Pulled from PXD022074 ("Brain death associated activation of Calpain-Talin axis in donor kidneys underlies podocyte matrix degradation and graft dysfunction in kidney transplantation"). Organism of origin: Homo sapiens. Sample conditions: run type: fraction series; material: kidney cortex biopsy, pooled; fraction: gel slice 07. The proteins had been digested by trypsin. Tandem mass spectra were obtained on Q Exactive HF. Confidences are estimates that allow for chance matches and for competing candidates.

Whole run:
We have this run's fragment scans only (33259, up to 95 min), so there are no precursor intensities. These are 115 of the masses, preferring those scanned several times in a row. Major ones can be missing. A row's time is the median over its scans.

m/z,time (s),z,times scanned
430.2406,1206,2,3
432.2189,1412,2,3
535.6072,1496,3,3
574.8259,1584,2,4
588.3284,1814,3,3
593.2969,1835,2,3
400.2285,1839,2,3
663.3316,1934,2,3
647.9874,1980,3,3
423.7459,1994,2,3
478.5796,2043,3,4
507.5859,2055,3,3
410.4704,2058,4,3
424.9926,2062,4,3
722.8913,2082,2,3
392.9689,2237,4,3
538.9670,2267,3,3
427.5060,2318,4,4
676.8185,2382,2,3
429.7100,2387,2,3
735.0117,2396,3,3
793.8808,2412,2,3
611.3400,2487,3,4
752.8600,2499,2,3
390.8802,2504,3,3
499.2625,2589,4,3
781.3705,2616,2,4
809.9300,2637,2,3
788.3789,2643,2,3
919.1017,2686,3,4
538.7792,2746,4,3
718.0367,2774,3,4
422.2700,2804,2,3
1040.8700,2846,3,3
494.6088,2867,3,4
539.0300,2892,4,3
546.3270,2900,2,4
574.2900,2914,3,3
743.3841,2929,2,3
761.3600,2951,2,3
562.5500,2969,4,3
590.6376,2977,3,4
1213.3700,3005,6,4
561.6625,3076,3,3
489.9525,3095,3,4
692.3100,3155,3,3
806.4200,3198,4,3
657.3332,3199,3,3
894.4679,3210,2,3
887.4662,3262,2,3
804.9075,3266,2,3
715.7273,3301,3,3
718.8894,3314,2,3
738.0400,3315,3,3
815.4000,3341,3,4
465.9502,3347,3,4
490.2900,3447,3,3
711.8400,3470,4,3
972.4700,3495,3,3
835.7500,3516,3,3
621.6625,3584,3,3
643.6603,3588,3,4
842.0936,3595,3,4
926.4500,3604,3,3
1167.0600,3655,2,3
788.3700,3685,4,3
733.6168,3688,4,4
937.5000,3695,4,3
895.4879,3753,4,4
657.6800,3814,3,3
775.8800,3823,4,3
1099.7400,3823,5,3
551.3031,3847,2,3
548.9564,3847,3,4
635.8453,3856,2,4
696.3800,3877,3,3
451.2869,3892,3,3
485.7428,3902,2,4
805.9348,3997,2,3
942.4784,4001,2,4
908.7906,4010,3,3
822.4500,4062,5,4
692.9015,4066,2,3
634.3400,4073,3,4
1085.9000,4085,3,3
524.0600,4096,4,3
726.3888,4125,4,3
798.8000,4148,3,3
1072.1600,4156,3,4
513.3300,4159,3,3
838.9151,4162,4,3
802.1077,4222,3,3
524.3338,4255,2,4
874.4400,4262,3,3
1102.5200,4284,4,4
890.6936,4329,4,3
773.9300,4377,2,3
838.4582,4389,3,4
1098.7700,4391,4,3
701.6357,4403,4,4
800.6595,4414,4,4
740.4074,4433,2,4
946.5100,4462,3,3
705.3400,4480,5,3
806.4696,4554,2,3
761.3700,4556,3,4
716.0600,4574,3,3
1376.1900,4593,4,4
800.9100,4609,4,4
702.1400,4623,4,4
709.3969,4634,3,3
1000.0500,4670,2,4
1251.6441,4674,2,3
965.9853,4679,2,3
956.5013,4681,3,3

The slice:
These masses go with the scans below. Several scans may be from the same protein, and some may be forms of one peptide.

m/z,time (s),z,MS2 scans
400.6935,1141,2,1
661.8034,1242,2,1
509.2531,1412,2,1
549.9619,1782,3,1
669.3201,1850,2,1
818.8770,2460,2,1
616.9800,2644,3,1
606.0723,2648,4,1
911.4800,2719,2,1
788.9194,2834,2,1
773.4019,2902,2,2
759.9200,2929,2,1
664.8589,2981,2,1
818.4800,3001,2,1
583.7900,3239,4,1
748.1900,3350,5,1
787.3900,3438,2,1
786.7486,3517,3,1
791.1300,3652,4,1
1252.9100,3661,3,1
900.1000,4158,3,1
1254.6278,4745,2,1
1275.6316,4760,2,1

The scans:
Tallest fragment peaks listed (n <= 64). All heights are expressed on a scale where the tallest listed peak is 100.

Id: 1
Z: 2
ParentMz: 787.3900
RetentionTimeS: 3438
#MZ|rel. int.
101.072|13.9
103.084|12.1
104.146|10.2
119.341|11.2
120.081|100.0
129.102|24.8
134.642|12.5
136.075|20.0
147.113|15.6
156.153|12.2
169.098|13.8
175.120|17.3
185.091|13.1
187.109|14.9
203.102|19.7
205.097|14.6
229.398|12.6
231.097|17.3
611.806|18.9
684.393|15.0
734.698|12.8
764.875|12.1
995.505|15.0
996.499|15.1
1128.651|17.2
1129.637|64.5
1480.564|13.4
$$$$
Call: unidentified

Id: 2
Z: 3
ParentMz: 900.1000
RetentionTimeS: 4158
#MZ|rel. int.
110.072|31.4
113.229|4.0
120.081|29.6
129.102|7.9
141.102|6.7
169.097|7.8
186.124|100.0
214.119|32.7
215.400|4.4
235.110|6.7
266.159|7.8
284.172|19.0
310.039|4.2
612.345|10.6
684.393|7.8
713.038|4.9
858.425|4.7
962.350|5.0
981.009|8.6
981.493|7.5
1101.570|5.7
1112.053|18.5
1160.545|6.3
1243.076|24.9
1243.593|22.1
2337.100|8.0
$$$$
Call: NVFDFDSYNNDMREILINTLHK (90%)
Peak assignments: imm H = 110.072 | imm F = 120.081 | y1-18 = 129.102 | a2 = 186.124 | b2 = 214.119 | y2-18 = 266.159 | y2 = 284.172 | y5 = 612.345 | y11^2 = 684.393 | y16^2 = 981.009 | y18^2 = 1112.053 | y19-18^2 = 1160.545

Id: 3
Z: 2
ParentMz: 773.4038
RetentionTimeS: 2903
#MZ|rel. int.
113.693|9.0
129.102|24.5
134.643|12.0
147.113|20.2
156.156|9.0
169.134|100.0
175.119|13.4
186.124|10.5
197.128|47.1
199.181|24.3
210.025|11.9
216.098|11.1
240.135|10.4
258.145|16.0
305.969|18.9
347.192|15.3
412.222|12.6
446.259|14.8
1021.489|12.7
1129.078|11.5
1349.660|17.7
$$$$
Call: no confident match

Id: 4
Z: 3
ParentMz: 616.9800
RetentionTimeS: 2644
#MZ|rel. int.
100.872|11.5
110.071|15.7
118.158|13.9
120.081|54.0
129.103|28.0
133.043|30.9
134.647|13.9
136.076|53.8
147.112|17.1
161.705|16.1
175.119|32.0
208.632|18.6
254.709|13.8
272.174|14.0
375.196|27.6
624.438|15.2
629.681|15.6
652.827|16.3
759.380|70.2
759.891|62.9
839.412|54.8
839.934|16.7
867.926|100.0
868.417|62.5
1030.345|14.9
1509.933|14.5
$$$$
Call: LGC[Carbamidomethyl]GGVLTFREPADAER via the M+1 peak (90%)
Peak assignments: imm F = 120.081 | imm C(cam) = 133.043 | y1 = 175.119 | y3 = 375.196 | y11^2 = 652.827 | y14^2 = 759.380 | y15^2 = 839.412 | y16^2 = 867.926

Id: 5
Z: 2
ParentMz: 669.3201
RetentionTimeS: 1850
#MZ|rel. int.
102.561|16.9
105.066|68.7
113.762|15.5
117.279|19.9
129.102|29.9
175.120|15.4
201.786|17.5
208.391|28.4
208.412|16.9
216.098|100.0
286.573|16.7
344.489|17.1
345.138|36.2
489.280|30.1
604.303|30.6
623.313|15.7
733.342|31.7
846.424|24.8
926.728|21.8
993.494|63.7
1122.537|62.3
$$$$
Call: SQEFLEDADRK (99%)
Peak assignments: y1-18 = 129.102 | b2 = 216.098 | b3 = 345.138 | y4 = 489.280 | y5 = 604.303 | y6 = 733.342 | y7 = 846.424 | y8 = 993.494 | y9 = 1122.537

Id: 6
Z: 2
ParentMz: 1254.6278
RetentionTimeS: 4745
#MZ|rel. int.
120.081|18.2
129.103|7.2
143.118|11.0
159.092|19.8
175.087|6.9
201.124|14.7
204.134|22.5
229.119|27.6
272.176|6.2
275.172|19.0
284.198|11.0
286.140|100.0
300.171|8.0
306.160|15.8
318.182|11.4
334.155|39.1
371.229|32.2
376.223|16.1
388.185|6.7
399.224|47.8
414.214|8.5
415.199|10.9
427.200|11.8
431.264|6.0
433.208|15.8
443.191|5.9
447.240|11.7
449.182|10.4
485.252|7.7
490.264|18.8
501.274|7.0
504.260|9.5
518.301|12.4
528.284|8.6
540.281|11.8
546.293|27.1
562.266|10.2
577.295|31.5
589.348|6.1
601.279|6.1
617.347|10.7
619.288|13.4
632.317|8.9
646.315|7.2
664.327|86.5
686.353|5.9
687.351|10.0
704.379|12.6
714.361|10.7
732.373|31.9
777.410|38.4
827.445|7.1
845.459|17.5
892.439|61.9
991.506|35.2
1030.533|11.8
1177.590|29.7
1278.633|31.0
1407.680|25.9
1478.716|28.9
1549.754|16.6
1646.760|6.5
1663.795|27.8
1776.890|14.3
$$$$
Call: DLGIFWLNAAETWVDISSNTAGK (99%)
Peak assignments: imm F = 120.081 | y1-18 = 129.103 | imm W = 159.092 | a2 = 201.124 | y2 = 204.134 | b2 = 229.119 | WL-28 internal = 272.176 | y3 = 275.172 | LGI internal = 284.198 | b3 = 286.140 | WL internal = 300.171 | FW-28 internal = 306.160 | GIF internal = 318.182 | FW internal = 334.155 | a4 = 371.229 | y4 = 376.223 | b4 = 399.224 | WLN internal = 414.214 | LGIF internal = 431.264 | IFW internal = 447.240 | WLNA internal = 485.252 | y5 = 490.264 | GIFW internal = 504.260 | a5 = 518.301 | b5-18 = 528.284 | b5 = 546.293 | y6 = 577.295 | y7-18 = 646.315 | y7 = 664.327 | a6 = 704.379 | b6-18 = 714.361 | b6 = 732.373 | y8 = 777.410 | b7-18 = 827.445 | b7 = 845.459 | y9 = 892.439 | y10 = 991.506 | b9 = 1030.533 | y11 = 1177.590 | y12 = 1278.633 | y13 = 1407.680 | y14 = 1478.716 | y15 = 1549.754 | y16-17 = 1646.760 | y16 = 1663.795 | y17 = 1776.890

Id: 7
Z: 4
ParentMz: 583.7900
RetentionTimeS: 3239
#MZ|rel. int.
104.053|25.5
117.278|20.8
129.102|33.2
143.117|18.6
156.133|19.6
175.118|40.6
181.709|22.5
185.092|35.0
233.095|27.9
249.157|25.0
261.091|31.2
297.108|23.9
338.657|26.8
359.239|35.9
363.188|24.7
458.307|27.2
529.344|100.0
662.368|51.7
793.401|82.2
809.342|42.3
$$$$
Call: not identified

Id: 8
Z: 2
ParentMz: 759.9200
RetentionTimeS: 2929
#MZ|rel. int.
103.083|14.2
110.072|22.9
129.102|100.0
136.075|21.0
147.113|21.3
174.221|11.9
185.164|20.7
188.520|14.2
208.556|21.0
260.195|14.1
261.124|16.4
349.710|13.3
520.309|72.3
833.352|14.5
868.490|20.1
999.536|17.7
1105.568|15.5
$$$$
Call: KAVDAGLNVMPYIK (90%)
Peak assignments: y1-18 = 129.102 | imm Y = 136.075 | y1 = 147.113 | y2 = 260.195 | y4 = 520.309 | b9 = 868.490 | b10 = 999.536

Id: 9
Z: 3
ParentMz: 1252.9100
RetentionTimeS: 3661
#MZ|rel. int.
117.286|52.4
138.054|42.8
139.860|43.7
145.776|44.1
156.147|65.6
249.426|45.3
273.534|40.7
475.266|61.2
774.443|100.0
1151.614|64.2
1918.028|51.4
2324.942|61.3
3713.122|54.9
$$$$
Call: SVPEIHEQLVTYDEEGGGEMDTTSYDVSVLNSVR via the M+1 peak (50%); alternatively SVPEIHEQ[Deamidated]LVTYDEEGGGEMDTTSYDVSVLNSVR (5%)
The extra dalton could be deamidation or an isotope peak.
Peak assignments for the leading candidate: y4 = 475.266 | y7 = 774.443 | y10 = 1151.614

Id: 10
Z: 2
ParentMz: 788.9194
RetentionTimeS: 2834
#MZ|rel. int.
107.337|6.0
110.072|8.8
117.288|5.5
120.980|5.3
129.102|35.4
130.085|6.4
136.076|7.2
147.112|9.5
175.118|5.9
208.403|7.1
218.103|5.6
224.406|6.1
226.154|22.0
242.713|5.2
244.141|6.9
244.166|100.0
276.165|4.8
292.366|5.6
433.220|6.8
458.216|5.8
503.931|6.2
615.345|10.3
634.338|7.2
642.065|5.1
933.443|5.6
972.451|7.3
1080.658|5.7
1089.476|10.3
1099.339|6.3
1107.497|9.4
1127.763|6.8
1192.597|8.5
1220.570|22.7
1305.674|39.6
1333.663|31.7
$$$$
Call: RFELQDSGSSLLPK (90%)
Peak assignments: y1-18 = 129.102 | y1-17 = 130.085 | y1 = 147.112 | y2-18 = 226.154 | y2 = 244.166 | b3 = 433.220 | b8-18^2 = 458.216 | b8 = 933.443 | b10-18 = 1089.476 | b10 = 1107.497 | a11 = 1192.597 | b11 = 1220.570 | a12 = 1305.674 | b12 = 1333.663

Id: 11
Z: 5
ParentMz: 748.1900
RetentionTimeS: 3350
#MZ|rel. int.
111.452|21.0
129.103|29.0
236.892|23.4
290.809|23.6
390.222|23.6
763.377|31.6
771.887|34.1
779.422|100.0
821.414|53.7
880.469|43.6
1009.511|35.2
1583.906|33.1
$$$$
Call: LDRENISEYHLTAVIVDKDTGENLETPSSFTIK via the M+2 peak (55%)
Peak assignments: y1-18 = 129.103 | y7^2 = 390.222 | b13-17^2 = 763.377 | b13^2 = 771.887 | y7 = 779.422 | b14^2 = 821.414 | y8 = 880.469 | y9 = 1009.511

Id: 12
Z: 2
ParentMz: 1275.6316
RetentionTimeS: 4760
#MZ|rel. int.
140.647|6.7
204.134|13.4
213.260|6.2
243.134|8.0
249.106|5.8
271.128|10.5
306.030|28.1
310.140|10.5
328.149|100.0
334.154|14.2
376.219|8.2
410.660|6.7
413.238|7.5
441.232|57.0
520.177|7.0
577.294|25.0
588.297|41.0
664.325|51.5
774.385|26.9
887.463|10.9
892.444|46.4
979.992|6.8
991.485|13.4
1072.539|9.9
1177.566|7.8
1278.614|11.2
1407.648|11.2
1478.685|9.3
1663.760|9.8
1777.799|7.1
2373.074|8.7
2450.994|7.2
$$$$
Relative to scan 6, this peptide measures about 42.01 Da heavier. Shared peaks include scan 6's y4, y6, y7, y9, y11, y12, y14 and y16. Shifted by that mass: scan 6's b2 to 271.128, b3 to 328.149, b4 to 441.232, b5 to 588.297, b6 to 774.385.
Call: [Acetyl]-DLGIFWLNAAETWVDISSNTAGK (90%)
Peak assignments: y2 = 204.134 | a2 = 243.134 | b2 = 271.128 | b3-18 = 310.140 | b3 = 328.149 | FW internal = 334.154 | y4 = 376.219 | a4 = 413.238 | b4 = 441.232 | y6 = 577.294 | b5 = 588.297 | y7 = 664.325 | b6 = 774.385 | b7 = 887.463 | y9 = 892.444 | b9 = 1072.539 | y11 = 1177.566 | y12 = 1278.614 | y13 = 1407.648 | y14 = 1478.685 | y16 = 1663.760

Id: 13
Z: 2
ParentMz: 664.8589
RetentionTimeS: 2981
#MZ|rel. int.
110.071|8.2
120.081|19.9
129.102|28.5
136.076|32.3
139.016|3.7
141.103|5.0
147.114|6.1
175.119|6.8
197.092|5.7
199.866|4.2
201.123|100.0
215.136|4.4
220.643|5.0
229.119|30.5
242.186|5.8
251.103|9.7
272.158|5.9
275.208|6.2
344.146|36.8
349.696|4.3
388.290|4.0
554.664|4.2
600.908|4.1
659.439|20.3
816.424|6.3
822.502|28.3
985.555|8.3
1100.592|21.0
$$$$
Call: DLDYYGTLLKK (99%)
Peak assignments: y1-18 = 129.102 | imm Y = 136.076 | y1 = 147.114 | a2 = 201.123 | TL internal = 215.136 | b2 = 229.119 | LK internal = 242.186 | GTL internal = 272.158 | y2 = 275.208 | b3 = 344.146 | y3 = 388.290 | y6 = 659.439 | y7 = 822.502 | y8 = 985.555 | y9 = 1100.592

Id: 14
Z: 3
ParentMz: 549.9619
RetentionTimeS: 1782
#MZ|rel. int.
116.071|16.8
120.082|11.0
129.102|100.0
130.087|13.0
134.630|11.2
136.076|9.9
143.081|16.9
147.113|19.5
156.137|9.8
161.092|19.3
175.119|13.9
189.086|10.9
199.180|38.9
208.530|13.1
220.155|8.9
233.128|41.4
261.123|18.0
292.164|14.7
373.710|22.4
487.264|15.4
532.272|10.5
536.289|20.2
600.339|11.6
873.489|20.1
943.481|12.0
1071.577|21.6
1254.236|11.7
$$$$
Call: STPYKPIDDRITNK (90%)
Peak assignments: y1-18 = 129.102 | y1-17 = 130.087 | imm Y = 136.076 | y1 = 147.113 | a2 = 161.092 | b2 = 189.086 | y6^2 = 373.710 | y12^3 = 487.264 | y9^2 = 536.289 | y10^2 = 600.339 | y9 = 1071.577

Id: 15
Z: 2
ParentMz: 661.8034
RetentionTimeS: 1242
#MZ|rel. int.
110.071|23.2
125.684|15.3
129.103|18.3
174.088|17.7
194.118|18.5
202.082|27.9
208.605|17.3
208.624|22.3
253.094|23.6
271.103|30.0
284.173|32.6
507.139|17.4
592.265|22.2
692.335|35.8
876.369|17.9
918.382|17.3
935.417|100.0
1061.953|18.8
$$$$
Call: NSSVNEGSTYHK (90%)
Peak assignments: imm H = 110.071 | y1-18 = 129.103 | a2 = 174.088 | b2 = 202.082 | b3-18 = 271.103 | y2 = 284.173 | y6 = 692.335 | b9 = 876.369 | y8 = 935.417

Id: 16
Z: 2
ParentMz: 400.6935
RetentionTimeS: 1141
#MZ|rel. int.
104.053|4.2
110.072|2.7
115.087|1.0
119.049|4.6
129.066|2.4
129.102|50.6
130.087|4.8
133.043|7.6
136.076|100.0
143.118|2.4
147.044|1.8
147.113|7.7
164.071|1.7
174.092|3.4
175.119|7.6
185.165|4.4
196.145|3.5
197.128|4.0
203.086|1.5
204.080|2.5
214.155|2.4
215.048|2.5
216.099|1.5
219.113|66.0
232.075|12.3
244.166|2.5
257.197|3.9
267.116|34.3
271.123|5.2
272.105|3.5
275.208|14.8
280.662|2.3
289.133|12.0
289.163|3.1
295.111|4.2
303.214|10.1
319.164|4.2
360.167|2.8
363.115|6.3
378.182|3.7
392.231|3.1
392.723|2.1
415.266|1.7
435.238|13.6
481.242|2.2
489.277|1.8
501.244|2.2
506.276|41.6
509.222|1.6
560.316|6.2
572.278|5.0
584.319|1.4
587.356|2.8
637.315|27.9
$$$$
Call: QPSEDPK (85%)
Peak assignments: y1-18 = 129.102 | y1-17 = 130.087 | y1 = 147.113 | y2 = 244.166

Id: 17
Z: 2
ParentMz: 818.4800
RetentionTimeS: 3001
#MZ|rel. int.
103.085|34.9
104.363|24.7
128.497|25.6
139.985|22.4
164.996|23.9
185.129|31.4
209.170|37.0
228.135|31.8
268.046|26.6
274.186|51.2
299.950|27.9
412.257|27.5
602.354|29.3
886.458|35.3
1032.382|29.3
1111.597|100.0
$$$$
Call: ALVQLPKPLSEADVR (90%)
Peak assignments: b2 = 185.129 | VQ internal = 228.135 | y2 = 274.186 | b4 = 412.257 | y8 = 886.458 | y10 = 1111.597

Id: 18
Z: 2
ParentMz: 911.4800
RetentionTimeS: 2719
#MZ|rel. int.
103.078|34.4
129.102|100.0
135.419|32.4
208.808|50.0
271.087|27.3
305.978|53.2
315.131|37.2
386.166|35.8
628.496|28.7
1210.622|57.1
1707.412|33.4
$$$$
Call: ENAALLTANGLHLSQNR (60%)
Peak assignments: b3 = 315.131 | b4 = 386.166 | y11 = 1210.622

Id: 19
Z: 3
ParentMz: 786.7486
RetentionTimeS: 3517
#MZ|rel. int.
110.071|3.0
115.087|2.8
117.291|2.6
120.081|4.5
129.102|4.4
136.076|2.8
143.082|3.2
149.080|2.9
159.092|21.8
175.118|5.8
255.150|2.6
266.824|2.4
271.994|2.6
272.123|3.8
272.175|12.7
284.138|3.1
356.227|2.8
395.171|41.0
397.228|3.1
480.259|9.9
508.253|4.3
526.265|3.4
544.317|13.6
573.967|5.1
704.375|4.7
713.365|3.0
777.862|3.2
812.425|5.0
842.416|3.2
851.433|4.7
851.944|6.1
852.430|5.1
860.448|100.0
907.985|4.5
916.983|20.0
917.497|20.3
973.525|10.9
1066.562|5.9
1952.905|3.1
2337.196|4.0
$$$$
Call: EPWLLPSQHNDIIRDALGQR (90%)
Peak assignments: imm H = 110.071 | imm W = 159.092 | y1 = 175.118 | PW internal = 284.138 | b3-18 = 395.171 | b4-18 = 508.253 | b4 = 526.265 | y5 = 544.317 | y12^2 = 704.375 | y15-18^2 = 851.433 | y15-17^2 = 851.944 | y15^2 = 860.448 | y16-18^2 = 907.985 | y16^2 = 916.983 | y17^2 = 973.525 | y18^2 = 1066.562

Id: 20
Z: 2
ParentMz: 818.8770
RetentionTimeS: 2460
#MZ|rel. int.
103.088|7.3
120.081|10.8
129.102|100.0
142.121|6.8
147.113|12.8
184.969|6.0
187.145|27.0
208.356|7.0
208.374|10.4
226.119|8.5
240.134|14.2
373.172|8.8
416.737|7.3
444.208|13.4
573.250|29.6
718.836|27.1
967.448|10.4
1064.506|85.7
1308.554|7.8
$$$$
Call: AEKDEPGAWEETFK (90%)
Peak assignments: imm F = 120.081 | y1-18 = 129.102 | y1 = 147.113 | PGA internal = 226.119 | EKD internal = 373.172 | b4 = 444.208 | b5 = 573.250 | y12^2 = 718.836 | y8 = 967.448 | y9 = 1064.506

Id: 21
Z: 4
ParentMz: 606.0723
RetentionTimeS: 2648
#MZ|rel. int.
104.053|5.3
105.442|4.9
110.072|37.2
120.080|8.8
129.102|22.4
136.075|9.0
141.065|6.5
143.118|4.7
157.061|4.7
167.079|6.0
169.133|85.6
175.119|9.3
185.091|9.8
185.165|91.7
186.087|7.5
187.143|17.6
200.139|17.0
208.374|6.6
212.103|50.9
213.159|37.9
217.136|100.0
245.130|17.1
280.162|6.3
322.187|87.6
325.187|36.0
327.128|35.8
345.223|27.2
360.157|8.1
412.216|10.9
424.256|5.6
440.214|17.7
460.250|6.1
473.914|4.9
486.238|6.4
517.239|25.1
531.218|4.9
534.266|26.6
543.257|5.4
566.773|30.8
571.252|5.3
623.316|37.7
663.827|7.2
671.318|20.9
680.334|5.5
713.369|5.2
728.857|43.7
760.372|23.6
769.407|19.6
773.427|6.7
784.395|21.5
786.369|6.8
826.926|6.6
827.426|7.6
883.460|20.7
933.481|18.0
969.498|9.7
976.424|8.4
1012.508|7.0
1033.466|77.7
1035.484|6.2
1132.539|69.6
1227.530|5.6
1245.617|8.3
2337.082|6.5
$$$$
Call: IVANSANVN[Deamidated]GRENVVVIHPDFR (50%); alternatively IVANSANVNGREN[Deamidated]VVVIHPDFR (20%); alternatively IVANSAN[Deamidated]VNGRENVVVIHPDFR (10%)
Localization is not certain.
Peak assignments for the leading candidate: imm H = 110.072 | imm F = 120.080 | y1 = 175.119 | a2 = 185.165 | b2 = 213.159 | y2 = 322.187 | PDF internal = 360.157 | y4-17 = 517.239 | y4 = 534.266 | y5 = 671.318 | y19^3 = 713.369 | b8 = 769.407 | y14^2 = 826.926 | y14^2 M+1 = 827.426 | y16^2 = 933.481 | y18^2 = 1012.508

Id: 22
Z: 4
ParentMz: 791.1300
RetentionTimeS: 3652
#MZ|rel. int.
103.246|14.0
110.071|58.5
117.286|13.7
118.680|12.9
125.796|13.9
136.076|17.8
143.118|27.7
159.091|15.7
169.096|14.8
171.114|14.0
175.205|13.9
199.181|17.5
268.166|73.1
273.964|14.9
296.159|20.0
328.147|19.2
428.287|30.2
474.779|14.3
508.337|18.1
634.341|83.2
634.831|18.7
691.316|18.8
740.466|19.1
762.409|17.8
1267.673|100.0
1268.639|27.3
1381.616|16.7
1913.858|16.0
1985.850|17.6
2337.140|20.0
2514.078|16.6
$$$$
Call: no peptide assigned

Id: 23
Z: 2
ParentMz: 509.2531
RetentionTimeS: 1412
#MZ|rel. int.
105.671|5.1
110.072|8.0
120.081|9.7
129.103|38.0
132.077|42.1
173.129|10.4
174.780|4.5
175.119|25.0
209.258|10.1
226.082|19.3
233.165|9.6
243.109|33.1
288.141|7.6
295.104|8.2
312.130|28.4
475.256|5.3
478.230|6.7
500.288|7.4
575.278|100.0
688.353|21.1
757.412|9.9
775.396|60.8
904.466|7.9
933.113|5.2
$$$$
Call: NQSLPSSER (99%)
Peak assignments: y1 = 175.119 | b2-17 = 226.082 | b2 = 243.109 | y5^2 = 288.141 | b3-18 = 312.130 | y4 = 478.230 | y5 = 575.278 | y6 = 688.353 | y7 = 775.396

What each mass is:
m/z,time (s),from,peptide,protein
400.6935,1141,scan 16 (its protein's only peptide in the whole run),QPSEDPK,WDR87 (rests on one peptide)
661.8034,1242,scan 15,NSSVNEGSTYHK,PPP1R12A
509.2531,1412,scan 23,NQSLPSSER,CEACAM1
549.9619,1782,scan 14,STPYKPIDDRITNK,AFG2A
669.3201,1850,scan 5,SQEFLEDADRK,VCAM1
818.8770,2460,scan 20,AEKDEPGAWEETFK,GANAB
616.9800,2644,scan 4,LGC[Carbamidomethyl]GGVLTFREPADAER via the M+1 peak,PARP10
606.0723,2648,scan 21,IVANSANVN[Deamidated]GRENVVVIHPDFR (only a guess),"VWA8, if the peptide is right"
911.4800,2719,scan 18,ENAALLTANGLHLSQNR (uncertain),"SYNPO, if the peptide is right"
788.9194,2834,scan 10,RFELQDSGSSLLPK,VWA8
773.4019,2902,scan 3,unknown,-
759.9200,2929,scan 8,KAVDAGLNVMPYIK,ACO1
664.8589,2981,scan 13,DLDYYGTLLKK,AP1B1
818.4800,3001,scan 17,ALVQLPKPLSEADVR,PARP10
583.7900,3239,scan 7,unknown,-
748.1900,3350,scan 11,LDRENISEYHLTAVIVDKDTGENLETPSSFTIK via the M+2 peak (uncertain),"CDH5, if the peptide is right"
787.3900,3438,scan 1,unknown,-
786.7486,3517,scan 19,EPWLLPSQHNDIIRDALGQR,GANAB
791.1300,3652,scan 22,unknown,-
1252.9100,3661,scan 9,SVPEIHEQLVTYDEEGGGEMDTTSYDVSVLNSVR via the M+1 peak (uncertain),"CDH5, if the peptide is right"
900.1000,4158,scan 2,NVFDFDSYNNDMREILINTLHK,VWA8
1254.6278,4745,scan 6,DLGIFWLNAAETWVDISSNTAGK,GANAB
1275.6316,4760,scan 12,[Acetyl]-DLGIFWLNAAETWVDISSNTAGK,GANAB

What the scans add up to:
- Scans 2 and 10: 2 peptides of von Willebrand factor A domain-containing protein 8 (VWA8, A3KMH1). These scans cover residues 361-374 and 1001-1022 of its 1905 residues. Scan 21 may belong here too.
- Scans 4 and 17: 2 peptides of Protein mono-ADP-ribosyltransferase PARP10 (PARP10, Q53GL7). These scans cover residues 48-64 and 134-148 of its 1025 residues.
- Scans 6, 12, 19 and 20: 3 peptides of Neutral alpha-glucosidase AB (GANAB, Q14697). These scans cover residues 218-231, 310-332 and 685-704 of its 944 residues.